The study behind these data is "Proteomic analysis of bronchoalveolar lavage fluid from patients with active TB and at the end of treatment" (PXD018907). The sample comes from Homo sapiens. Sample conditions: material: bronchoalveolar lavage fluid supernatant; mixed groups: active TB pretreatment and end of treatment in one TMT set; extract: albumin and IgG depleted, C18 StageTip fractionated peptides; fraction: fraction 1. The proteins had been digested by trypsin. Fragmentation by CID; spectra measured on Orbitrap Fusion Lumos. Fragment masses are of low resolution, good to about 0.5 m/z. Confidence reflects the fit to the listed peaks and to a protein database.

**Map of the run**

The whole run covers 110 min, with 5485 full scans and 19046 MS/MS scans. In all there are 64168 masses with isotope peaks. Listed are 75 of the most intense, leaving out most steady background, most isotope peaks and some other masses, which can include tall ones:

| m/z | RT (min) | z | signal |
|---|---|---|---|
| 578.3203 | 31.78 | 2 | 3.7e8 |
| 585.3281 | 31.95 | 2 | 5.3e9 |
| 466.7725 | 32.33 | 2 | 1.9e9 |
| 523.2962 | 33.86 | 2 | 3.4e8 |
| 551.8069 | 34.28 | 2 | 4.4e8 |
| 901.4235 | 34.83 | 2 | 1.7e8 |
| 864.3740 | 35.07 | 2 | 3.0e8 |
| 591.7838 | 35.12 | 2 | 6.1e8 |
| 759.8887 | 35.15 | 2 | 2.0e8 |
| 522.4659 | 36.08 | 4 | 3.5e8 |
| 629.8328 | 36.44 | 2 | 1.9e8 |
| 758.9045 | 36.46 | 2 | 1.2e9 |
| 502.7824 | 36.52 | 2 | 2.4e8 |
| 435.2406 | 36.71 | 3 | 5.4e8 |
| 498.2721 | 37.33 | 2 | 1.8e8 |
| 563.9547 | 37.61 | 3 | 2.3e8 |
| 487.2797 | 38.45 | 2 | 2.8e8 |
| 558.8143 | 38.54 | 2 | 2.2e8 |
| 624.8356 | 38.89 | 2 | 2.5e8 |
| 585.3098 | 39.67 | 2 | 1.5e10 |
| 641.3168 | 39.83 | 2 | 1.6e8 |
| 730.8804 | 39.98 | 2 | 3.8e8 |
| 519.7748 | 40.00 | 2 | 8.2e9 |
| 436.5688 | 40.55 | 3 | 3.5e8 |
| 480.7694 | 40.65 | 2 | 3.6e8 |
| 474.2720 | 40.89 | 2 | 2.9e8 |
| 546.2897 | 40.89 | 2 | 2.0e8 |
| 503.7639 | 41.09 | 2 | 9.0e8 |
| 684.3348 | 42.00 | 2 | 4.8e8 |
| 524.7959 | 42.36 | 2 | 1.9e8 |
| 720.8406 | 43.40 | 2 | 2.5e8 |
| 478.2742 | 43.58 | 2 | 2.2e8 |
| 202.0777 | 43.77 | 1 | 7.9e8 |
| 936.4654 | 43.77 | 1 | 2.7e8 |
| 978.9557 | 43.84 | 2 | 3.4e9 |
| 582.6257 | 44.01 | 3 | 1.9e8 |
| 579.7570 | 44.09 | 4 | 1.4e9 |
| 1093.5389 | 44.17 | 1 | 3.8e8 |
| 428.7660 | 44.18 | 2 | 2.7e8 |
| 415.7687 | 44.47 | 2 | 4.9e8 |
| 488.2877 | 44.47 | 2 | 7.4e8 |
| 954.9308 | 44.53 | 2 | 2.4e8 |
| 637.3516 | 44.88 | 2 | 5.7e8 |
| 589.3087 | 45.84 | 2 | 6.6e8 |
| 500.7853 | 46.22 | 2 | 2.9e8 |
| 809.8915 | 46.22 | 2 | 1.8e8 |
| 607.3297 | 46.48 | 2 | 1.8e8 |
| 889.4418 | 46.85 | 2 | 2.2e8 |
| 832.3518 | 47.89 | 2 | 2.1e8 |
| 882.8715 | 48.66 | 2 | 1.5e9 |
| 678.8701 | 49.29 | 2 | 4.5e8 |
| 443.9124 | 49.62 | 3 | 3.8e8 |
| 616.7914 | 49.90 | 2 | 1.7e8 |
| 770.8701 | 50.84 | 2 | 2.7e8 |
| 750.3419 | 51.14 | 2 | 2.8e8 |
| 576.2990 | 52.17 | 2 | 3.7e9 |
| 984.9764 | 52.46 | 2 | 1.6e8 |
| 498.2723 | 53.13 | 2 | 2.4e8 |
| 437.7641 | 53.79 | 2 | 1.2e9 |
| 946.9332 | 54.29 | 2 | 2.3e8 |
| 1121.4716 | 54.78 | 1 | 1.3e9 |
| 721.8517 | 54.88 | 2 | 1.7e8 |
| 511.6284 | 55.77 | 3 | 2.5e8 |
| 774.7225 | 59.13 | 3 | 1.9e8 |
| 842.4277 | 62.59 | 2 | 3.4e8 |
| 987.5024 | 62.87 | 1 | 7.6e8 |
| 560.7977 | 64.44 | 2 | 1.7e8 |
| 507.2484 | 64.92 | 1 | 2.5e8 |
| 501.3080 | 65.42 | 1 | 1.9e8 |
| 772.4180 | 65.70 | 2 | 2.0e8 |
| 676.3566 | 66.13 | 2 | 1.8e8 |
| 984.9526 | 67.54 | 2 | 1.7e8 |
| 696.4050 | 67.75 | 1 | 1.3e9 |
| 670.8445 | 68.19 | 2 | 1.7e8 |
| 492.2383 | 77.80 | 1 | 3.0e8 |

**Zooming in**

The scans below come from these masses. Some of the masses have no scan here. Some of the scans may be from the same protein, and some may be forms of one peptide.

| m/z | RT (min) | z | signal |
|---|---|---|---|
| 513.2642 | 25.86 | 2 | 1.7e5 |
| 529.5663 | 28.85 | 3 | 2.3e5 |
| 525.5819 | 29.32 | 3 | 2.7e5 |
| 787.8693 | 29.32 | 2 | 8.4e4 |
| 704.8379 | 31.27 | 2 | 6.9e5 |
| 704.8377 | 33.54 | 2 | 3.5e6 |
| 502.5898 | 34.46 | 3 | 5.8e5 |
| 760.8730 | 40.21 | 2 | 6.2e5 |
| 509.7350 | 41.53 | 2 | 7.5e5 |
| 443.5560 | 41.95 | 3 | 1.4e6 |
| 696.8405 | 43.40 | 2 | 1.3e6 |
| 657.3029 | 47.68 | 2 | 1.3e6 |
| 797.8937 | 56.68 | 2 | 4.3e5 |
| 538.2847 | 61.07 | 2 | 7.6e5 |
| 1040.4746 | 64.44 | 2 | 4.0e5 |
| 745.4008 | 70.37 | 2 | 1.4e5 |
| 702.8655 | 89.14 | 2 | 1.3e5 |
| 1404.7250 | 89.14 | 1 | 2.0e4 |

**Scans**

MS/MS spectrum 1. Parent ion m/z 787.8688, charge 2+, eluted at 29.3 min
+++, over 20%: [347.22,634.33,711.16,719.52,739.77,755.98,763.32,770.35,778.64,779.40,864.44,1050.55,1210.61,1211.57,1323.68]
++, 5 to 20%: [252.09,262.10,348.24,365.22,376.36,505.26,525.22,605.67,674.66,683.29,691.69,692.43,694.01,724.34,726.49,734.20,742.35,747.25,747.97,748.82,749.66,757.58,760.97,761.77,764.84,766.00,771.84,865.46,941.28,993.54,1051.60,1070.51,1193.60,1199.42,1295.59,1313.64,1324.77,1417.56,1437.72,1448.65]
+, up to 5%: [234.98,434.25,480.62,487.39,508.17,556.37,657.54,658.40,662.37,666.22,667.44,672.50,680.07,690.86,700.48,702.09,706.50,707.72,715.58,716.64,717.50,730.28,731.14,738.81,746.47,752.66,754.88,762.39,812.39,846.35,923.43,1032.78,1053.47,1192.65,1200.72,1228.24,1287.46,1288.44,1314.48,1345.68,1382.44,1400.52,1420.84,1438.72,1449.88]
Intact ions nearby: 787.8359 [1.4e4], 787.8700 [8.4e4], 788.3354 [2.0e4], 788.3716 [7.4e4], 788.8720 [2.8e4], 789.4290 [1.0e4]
Plausible peptides: {"HNLC(+57.02)GETEEEK(+229.16)": "secure, 99%"}
Matched peaks: {"376.36": "y1", "505.26": "y2", "634.33": "y3", "763.32": "y4", "864.44": "y5", "993.54": "y6", "1050.55": "y7", "1210.61": "y8", "1323.68": "y9", "1437.72": "y10", "719.52": "y10^2+", "252.09": "b2", "365.22": "b3", "525.22": "b4", "711.16": "b6", "812.39": "b7", "941.28": "b8", "1070.51": "b9", "1199.42": "b10", "487.39": "y2-H2O", "846.35": "y5-H2O", "1192.65": "y8-H2O", "1193.60": "y8-NH3", "234.98": "b2-NH3", "347.22": "b3-H2O", "508.17": "b4-NH3", "923.43": "b8-H2O", "1053.47": "b9-NH3", "683.29": "a6", "778.64": "parent-H2O^2+", "865.46": "y5 isotope", "1051.60": "y7 isotope", "1211.57": "y8 isotope", "1324.77": "y9 isotope", "1438.72": "y10 isotope"}

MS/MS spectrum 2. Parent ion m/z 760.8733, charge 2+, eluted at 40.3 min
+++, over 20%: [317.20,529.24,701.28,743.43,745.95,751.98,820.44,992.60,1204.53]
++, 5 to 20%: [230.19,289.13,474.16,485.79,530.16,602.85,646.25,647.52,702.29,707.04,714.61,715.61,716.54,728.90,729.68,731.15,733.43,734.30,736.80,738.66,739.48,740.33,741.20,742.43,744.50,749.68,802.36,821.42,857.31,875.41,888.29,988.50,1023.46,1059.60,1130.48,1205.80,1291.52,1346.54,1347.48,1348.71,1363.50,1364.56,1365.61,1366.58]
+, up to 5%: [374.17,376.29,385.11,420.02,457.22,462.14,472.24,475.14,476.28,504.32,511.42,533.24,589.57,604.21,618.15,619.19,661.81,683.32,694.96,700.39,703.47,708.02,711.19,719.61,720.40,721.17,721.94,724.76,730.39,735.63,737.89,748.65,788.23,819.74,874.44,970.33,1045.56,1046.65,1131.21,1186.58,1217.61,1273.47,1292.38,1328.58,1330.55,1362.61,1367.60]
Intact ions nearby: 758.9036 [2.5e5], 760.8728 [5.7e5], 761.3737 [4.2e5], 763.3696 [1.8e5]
Plausible peptides: {"(+229.16)-SPDGDSSLAASER": "secure, 99%"}
Matched peaks: {"462.14": "y4", "533.24": "y5", "646.25": "y6", "733.43": "y7", "820.44": "y8", "992.60": "y10", "1204.53": "y12", "602.85": "y12^2+", "317.20": "b1", "529.24": "b3", "701.28": "b5", "875.41": "b7", "988.50": "b8", "1059.60": "b9", "1130.48": "b10", "1217.61": "b11", "1346.54": "b12", "374.17": "y3-NH3", "802.36": "y8-H2O", "1186.58": "y12-H2O", "683.32": "b5-H2O", "857.31": "b7-H2O", "1328.58": "b12-H2O", "289.13": "a1", "751.98": "parent-H2O^2+", "530.16": "b3 isotope", "702.29": "b5 isotope", "821.42": "y8 isotope", "1347.48": "b12 isotope"}

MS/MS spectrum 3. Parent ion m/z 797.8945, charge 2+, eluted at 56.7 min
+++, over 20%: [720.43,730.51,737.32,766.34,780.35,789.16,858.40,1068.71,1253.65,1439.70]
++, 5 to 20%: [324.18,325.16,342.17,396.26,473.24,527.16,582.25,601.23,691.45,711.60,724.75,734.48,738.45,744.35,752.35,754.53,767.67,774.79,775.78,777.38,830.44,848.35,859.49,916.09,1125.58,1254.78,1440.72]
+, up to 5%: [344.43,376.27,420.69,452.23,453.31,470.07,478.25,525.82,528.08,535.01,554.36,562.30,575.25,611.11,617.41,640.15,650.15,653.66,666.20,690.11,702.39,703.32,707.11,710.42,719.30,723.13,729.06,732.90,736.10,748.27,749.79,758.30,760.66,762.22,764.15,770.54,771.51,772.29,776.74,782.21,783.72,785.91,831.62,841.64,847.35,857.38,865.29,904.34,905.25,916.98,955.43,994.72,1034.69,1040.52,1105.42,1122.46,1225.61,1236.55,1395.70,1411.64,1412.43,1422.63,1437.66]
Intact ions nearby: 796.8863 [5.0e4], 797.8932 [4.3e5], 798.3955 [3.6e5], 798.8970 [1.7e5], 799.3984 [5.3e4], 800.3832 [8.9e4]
Plausible peptides: {"(+229.16)-NEQEQPLGQWH": "secure, 99%"}
Matched peaks: {"342.17": "y2", "527.16": "y4", "737.32": "y6", "1122.46": "y9", "473.24": "b2", "601.23": "b3", "730.51": "b4", "858.40": "b5", "955.43": "b6", "1068.71": "b7", "1125.58": "b8", "1253.65": "b9", "1439.70": "b10", "324.18": "y2-H2O", "452.23": "y3-H2O", "720.43": "y6-NH3", "848.35": "y7-NH3", "1236.55": "b9-NH3", "1422.63": "b10-NH3", "702.39": "a4", "830.44": "a5", "1040.52": "a7", "1225.61": "a9", "789.16": "parent-H2O^2+", "528.08": "y4 isotope", "738.45": "y6 isotope", "859.49": "b5 isotope", "1254.78": "b9 isotope", "1440.72": "b10 isotope"}

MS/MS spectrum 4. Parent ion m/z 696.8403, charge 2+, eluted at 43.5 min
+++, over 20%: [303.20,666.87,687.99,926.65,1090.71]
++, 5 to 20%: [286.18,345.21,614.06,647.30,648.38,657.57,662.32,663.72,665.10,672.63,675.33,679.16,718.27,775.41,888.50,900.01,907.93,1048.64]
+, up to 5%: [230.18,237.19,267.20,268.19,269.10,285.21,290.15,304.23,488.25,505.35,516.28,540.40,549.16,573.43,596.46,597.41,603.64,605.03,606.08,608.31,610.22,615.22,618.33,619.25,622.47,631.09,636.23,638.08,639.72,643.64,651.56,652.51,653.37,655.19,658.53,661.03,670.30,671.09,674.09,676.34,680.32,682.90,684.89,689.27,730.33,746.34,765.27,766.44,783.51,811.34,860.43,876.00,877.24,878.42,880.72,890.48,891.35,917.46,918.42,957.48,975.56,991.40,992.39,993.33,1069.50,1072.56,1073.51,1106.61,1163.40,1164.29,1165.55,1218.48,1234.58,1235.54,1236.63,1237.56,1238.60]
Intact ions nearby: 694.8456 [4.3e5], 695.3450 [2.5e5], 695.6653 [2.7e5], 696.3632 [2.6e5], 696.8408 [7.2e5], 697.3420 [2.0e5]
Plausible peptides: {"(+229.16)-N(+0.98)GNMAGISDQR": "secure, 99%"}
Matched peaks: {"303.20": "y2", "505.35": "y4", "675.33": "y6", "746.34": "y7", "991.40": "y9", "1048.64": "y10", "345.21": "b1", "516.28": "b3", "647.30": "b4", "718.27": "b5", "775.41": "b6", "888.50": "b7", "975.56": "b8", "1090.71": "b9", "285.21": "y2-H2O", "286.18": "y2-NH3", "957.48": "b8-H2O", "1072.56": "b9-H2O", "619.25": "a4", "687.99": "parent-H2O^2+", "648.38": "b4 isotope", "676.34": "y6 isotope", "992.39": "y9 isotope"}

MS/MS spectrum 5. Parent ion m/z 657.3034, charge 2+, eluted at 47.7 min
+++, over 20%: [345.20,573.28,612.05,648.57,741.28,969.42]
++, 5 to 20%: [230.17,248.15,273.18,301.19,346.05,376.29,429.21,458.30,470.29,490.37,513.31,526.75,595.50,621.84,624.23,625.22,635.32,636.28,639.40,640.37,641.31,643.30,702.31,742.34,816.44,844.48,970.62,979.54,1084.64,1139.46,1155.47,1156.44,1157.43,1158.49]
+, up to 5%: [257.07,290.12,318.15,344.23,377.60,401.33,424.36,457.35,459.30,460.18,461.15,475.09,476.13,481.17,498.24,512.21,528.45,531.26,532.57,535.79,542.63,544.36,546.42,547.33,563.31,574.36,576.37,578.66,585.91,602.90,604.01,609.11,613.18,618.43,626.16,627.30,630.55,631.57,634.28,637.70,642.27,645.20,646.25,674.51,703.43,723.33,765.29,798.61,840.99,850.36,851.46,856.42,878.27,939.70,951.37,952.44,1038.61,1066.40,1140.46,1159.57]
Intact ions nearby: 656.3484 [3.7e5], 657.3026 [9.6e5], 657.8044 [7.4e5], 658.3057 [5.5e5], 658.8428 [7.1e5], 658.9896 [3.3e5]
Plausible peptides: {"(+229.16)-N(+0.98)LDENYC(+57.02)R": "secure, 99%"}
Matched peaks: {"498.24": "y3", "612.05": "y4", "741.28": "y5", "969.42": "y7", "345.20": "b1", "458.30": "b2", "573.28": "b3", "702.31": "b4", "816.44": "b5", "979.54": "b6", "1139.46": "b7", "318.15": "y2-NH3", "481.17": "y3-NH3", "723.33": "y5-H2O", "648.57": "parent-H2O^2+", "459.30": "b2 isotope", "574.36": "b3 isotope", "613.18": "y4 isotope", "703.43": "b4 isotope", "742.34": "y5 isotope", "1140.46": "b7 isotope"}

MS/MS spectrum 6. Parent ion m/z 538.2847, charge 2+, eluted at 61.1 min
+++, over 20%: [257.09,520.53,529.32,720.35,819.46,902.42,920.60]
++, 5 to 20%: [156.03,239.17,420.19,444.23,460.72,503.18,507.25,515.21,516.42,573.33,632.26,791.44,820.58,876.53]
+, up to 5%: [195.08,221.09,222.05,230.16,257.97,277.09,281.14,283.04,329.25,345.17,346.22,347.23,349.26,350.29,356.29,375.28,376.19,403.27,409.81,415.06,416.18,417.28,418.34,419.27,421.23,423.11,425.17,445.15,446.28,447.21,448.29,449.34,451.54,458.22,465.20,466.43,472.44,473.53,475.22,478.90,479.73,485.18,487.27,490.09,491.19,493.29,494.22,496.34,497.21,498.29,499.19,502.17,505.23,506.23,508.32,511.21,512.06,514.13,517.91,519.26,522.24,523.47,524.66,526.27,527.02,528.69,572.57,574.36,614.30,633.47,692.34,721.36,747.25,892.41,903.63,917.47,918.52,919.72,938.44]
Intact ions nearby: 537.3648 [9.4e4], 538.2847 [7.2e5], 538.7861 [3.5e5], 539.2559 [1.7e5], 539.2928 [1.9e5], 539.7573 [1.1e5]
Plausible peptides: {"(+229.16)-VDEFVTH": "secure, 99%"}
Matched peaks: {"156.03": "y1", "257.09": "y2", "356.29": "y3", "503.18": "y4", "632.26": "y5", "329.25": "b1", "444.23": "b2", "573.33": "b3", "720.35": "b4", "819.46": "b5", "920.60": "b6", "239.17": "y2-H2O", "614.30": "y5-H2O", "902.42": "b6-H2O", "791.44": "a5", "529.32": "parent-H2O^2+", "445.15": "b2 isotope", "574.36": "b3 isotope", "721.36": "b4 isotope", "820.58": "b5 isotope"}

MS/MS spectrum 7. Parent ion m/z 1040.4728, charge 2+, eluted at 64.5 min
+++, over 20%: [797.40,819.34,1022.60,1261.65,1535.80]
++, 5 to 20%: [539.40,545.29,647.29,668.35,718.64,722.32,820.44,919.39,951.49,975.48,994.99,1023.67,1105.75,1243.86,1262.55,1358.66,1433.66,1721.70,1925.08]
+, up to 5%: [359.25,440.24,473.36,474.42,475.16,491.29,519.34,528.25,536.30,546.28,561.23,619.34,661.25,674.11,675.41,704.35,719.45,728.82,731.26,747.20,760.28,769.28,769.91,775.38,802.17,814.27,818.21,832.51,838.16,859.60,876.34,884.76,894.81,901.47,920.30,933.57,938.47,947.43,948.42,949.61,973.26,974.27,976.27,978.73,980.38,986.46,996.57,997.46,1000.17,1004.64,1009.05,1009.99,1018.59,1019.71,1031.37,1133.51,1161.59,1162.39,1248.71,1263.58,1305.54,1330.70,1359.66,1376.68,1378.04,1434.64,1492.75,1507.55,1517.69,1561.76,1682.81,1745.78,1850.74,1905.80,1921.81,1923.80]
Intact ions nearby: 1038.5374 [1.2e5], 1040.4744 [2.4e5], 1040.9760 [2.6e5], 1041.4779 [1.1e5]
Plausible peptides: {"(+229.16)-EC(+57.02)QGN(+0.98)GVWSGTEPIC(+57.02)R": "secure, 99%"}
Matched peaks: {"545.29": "y4", "775.38": "y6", "832.51": "y7", "919.39": "y8", "1105.75": "y9", "1261.65": "y11", "1376.68": "y12", "1433.66": "y13", "1561.76": "y14", "1721.70": "y15", "359.25": "b1", "519.34": "b2", "647.29": "b3", "704.35": "b4", "819.34": "b5", "876.34": "b6", "975.48": "b7", "1161.59": "b8", "1248.71": "b9", "1305.54": "b10", "1535.80": "b12", "1745.78": "b14", "1905.80": "b15", "528.25": "y4-NH3", "1358.66": "y12-H2O", "1517.69": "b12-H2O", "491.29": "a2", "619.34": "a3", "947.43": "a7", "546.28": "y4 isotope", "820.44": "b5 isotope", "920.30": "y8 isotope", "1162.39": "b8 isotope", "1262.55": "y11 isotope", "1434.64": "y13 isotope"}

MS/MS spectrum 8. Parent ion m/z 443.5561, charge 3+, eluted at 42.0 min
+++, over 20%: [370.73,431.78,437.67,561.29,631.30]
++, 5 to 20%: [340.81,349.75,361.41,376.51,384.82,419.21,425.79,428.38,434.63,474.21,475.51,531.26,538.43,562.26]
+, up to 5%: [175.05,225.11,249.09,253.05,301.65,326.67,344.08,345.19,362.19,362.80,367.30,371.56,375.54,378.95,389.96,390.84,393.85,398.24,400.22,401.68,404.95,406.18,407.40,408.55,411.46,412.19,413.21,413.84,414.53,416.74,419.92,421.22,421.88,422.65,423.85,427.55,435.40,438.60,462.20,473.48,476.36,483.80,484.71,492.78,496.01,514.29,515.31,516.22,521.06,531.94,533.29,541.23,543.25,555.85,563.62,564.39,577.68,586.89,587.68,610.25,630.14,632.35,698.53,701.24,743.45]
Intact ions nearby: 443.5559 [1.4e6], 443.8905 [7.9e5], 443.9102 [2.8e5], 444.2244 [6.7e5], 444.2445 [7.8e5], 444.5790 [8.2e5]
Plausible peptides: {"(+229.16)-DGNDHSLWR": "secure, 99%"}
Matched peaks: {"474.21": "y3", "561.29": "y4", "349.75": "y5^2+", "492.78": "y8^2+", "345.19": "b1", "516.22": "b3", "631.30": "b4", "384.82": "b5^2+", "428.38": "b6^2+", "340.81": "y5-H2O^2+", "437.67": "parent-H2O^3+", "562.26": "y4 isotope", "632.35": "b4 isotope"}

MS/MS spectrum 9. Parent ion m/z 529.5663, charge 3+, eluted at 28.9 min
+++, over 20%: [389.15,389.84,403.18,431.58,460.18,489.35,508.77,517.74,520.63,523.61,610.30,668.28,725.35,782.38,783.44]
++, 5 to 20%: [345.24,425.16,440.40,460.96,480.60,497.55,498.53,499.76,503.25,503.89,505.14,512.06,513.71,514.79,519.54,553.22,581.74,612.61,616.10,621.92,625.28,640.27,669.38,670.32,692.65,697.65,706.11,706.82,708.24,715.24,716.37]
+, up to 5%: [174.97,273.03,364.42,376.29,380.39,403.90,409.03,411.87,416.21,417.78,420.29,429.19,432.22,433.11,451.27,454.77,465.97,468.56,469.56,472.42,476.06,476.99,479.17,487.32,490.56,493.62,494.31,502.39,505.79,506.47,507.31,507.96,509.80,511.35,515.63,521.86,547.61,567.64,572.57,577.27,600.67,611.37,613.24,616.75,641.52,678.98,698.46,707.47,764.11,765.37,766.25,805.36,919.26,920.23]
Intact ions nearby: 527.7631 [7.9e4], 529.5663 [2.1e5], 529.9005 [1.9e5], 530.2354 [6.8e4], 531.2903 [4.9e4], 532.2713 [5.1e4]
Plausible peptides: {"(+229.16)-DC(+57.02)YHGDGQSYR": "secure, 99%"}
Matched peaks: {"425.16": "y3", "553.22": "y4", "610.30": "y5", "725.35": "y6", "782.38": "y7", "460.18": "y8^2+", "621.92": "y10^2+", "345.24": "b1", "505.14": "b2", "668.28": "b3", "805.36": "b4", "403.18": "b4^2+", "431.58": "b5^2+", "489.35": "b6^2+", "517.74": "b7^2+", "581.74": "b8^2+", "625.28": "b9^2+", "508.77": "b7-H2O^2+", "640.27": "a3", "523.61": "parent-H2O^3+", "611.37": "y5 isotope", "669.38": "b3 isotope", "783.44": "y7 isotope"}

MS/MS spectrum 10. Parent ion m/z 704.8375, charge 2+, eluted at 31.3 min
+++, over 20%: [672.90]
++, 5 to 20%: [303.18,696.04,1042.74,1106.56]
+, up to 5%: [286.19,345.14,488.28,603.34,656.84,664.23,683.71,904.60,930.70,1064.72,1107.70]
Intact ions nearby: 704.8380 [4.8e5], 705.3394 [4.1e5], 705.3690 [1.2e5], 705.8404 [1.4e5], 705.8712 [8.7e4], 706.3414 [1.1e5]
Against scan 4, the neutral mass is about 15.99 Da heavier. Recurring here: scan 4's y2. Moved by the same mass: that scan's b7 to 904.60, b9 to 1106.56.
Plausible peptides: {"(+229.16)-N(+0.98)GNM(+15.99)AGISDQR": "uncertain, 60%"}
Matched peaks: {"303.18": "y2", "904.60": "b7", "1106.56": "b9", "696.04": "parent-H2O^2+", "1107.70": "b9 isotope"}

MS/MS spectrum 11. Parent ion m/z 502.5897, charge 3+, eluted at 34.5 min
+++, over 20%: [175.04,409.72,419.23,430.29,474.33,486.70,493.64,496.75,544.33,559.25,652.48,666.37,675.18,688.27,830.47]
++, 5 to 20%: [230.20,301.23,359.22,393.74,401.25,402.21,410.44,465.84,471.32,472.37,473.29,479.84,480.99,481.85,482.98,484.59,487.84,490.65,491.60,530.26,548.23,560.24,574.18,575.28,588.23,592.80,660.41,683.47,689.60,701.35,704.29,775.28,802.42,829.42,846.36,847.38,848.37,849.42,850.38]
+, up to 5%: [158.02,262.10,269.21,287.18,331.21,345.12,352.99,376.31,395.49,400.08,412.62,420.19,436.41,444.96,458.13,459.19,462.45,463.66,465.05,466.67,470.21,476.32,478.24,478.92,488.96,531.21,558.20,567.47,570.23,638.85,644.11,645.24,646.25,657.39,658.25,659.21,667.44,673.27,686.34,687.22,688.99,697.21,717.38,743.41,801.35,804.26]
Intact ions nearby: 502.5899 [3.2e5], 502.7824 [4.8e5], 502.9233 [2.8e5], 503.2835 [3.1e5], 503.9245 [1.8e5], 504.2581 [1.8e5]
Plausible peptides: {"(+229.16)-EAEENREPFR": "secure, 99%"}
Matched peaks: {"175.04": "y1", "419.23": "y3", "548.23": "y4", "704.29": "y5", "409.72": "y6^2+", "474.33": "y7^2+", "574.18": "y9^2+", "359.22": "b1", "430.29": "b2", "559.25": "b3", "688.27": "b4", "802.42": "b5", "479.84": "b6^2+", "544.33": "b7^2+", "666.37": "b9^2+", "331.21": "a1", "496.75": "parent-H2O^3+", "420.19": "y3 isotope", "560.24": "b3 isotope"}

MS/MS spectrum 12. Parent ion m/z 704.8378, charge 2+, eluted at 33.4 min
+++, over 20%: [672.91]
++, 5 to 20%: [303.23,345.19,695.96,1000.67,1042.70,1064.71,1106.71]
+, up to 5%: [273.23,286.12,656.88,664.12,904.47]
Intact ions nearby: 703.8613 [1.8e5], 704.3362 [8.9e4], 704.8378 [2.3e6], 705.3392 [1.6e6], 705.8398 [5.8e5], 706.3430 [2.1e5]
Against scan 4, the neutral mass is about 16.00 Da heavier. Recurring here: that scan's b1 and y2. Moved by the same mass: scan 4's b7 to 904.47, b9 to 1106.71, y10 to 1064.71.
Plausible peptides: {"(+229.16)-N(+0.98)GNM(+15.99)AGISDQR": "probable, 85%"}
Matched peaks: {"303.23": "y2", "1064.71": "y10", "345.19": "b1", "904.47": "b7", "1106.71": "b9", "286.12": "y2-NH3", "695.96": "parent-H2O^2+"}

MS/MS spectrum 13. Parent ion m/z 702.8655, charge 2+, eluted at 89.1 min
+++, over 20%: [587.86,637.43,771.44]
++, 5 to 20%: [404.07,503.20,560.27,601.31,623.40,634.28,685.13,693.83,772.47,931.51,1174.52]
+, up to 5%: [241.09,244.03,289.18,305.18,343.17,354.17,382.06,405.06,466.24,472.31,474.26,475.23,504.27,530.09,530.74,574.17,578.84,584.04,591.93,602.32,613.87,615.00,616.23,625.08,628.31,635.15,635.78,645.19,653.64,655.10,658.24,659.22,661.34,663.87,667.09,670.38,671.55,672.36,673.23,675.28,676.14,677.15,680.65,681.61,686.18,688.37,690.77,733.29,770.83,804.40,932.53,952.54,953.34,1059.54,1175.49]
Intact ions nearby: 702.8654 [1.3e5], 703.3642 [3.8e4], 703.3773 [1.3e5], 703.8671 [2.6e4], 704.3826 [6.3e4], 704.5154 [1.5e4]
Plausible peptides: {"(+229.16)-ELEAVC(+57.02)QDVL": "secure, 99%"}
Matched peaks: {"634.28": "y5", "601.31": "b3", "672.36": "b4", "771.44": "b5", "931.51": "b6", "1059.54": "b7", "1174.52": "b8", "693.83": "parent-H2O^2+", "602.32": "b3 isotope", "635.15": "y5 isotope", "772.47": "b5 isotope", "932.53": "b6 isotope", "1175.49": "b8 isotope"}

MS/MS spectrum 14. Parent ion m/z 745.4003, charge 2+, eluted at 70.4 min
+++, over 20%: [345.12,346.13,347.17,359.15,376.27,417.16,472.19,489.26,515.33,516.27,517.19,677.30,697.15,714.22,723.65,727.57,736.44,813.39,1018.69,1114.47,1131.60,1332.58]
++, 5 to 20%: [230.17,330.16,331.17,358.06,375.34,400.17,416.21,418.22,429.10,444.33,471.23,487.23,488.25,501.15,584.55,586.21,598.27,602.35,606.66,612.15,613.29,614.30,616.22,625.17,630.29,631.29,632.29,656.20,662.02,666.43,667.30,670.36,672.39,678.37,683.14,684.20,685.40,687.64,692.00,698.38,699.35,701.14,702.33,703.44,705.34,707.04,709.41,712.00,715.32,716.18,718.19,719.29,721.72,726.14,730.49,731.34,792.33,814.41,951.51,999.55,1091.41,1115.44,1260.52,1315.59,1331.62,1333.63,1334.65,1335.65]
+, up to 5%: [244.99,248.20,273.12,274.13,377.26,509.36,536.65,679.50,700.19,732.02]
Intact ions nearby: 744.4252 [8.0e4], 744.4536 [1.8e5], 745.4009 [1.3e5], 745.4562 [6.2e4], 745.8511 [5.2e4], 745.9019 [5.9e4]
Plausible peptides: {"(+229.16)-ELPEDWDK(+229.16)": "probable, 95%"}
Matched peaks: {"376.27": "y1", "677.30": "y3", "792.33": "y4", "1131.60": "y7", "359.15": "b1", "472.19": "b2", "813.39": "b5", "999.55": "b6", "1114.47": "b7", "331.17": "a1", "444.33": "a2", "670.36": "a4", "736.44": "parent-H2O^2+", "377.26": "y1 isotope", "678.37": "y3 isotope", "814.41": "b5 isotope", "1115.44": "b7 isotope"}

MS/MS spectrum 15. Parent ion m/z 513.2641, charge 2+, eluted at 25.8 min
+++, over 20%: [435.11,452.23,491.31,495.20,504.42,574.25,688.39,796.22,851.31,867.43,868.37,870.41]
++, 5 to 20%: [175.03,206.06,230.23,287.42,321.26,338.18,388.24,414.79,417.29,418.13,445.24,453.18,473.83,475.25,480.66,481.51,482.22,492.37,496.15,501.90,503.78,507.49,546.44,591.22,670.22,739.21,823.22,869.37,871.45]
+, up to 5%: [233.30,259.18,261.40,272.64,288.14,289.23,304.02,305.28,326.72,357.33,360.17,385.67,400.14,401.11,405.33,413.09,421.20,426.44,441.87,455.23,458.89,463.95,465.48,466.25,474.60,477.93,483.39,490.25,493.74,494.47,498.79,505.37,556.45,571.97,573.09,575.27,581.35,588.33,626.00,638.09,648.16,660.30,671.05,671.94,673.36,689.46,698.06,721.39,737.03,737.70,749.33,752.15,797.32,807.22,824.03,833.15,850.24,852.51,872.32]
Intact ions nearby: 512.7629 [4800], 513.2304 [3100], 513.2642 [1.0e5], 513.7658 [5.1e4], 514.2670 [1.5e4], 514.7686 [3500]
Plausible peptides: {"(+229.16)-GTGENYR": "secure, 99%"}
Matched peaks: {"175.03": "y1", "338.18": "y2", "452.23": "y3", "388.24": "b2", "445.24": "b3", "574.25": "b4", "688.39": "b5", "851.31": "b6", "435.11": "y3-NH3", "259.18": "a1", "360.17": "a2", "417.29": "a3", "504.42": "parent-H2O^2+", "453.18": "y3 isotope", "575.27": "b4 isotope", "689.46": "b5 isotope", "852.51": "b6 isotope"}

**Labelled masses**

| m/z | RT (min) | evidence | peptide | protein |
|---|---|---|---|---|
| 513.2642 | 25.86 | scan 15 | (+229.16)-GTGENYR | PLG |
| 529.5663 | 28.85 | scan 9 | (+229.16)-DC(+57.02)YHGDGQSYR | PLG (or a close relative) |
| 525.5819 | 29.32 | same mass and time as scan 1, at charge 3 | HNLC(+57.02)GETEEEK(+229.16) | GSTM4 (or a close relative) |
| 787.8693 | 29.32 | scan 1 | HNLC(+57.02)GETEEEK(+229.16) | GSTM4 (or a close relative) |
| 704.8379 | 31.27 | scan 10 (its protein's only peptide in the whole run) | (+229.16)-N(+0.98)GNM(+15.99)AGISDQR (uncertain) | SERPIND1, if the peptide is right (rests on one peptide) |
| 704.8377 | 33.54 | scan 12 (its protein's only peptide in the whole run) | (+229.16)-N(+0.98)GNM(+15.99)AGISDQR | SERPIND1 (rests on one peptide) |
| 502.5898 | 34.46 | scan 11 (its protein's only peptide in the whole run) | (+229.16)-EAEENREPFR | ATP8B1 (rests on one peptide) |
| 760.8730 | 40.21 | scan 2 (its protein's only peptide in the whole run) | (+229.16)-SPDGDSSLAASER | MBL2 (rests on one peptide) |
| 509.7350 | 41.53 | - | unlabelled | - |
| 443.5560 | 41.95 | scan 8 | (+229.16)-DGNDHSLWR | C2 |
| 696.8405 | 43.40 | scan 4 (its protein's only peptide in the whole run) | (+229.16)-N(+0.98)GNMAGISDQR | SERPIND1 (rests on one peptide) |
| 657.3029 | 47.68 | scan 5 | (+229.16)-N(+0.98)LDENYC(+57.02)R | PLG |
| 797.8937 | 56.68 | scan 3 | (+229.16)-NEQEQPLGQWH | QSOX1 |
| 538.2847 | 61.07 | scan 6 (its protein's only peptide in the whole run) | (+229.16)-VDEFVTH | ADH5 (rests on one peptide) |
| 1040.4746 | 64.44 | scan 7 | (+229.16)-EC(+57.02)QGN(+0.98)GVWSGTEPIC(+57.02)R | C2 |
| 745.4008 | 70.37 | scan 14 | (+229.16)-ELPEDWDK(+229.16) | P4HB |
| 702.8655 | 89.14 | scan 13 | (+229.16)-ELEAVC(+57.02)QDVL | YWHAG |
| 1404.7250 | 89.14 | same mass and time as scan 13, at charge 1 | (+229.16)-ELEAVC(+57.02)QDVL | YWHAG |

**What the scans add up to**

- Scans 5, 9 and 15: 3 peptides of Plasminogen (PLG, P00747). These scans cover residues 278-284, 318-325 and 376-386 of its 810 residues. 1 of the peptides could also come from a close relative.
- Scans 7 and 8: 2 peptides of Complement C2 (C2, P06681). These scans cover residues 190-205 and 511-519 of its 752 residues.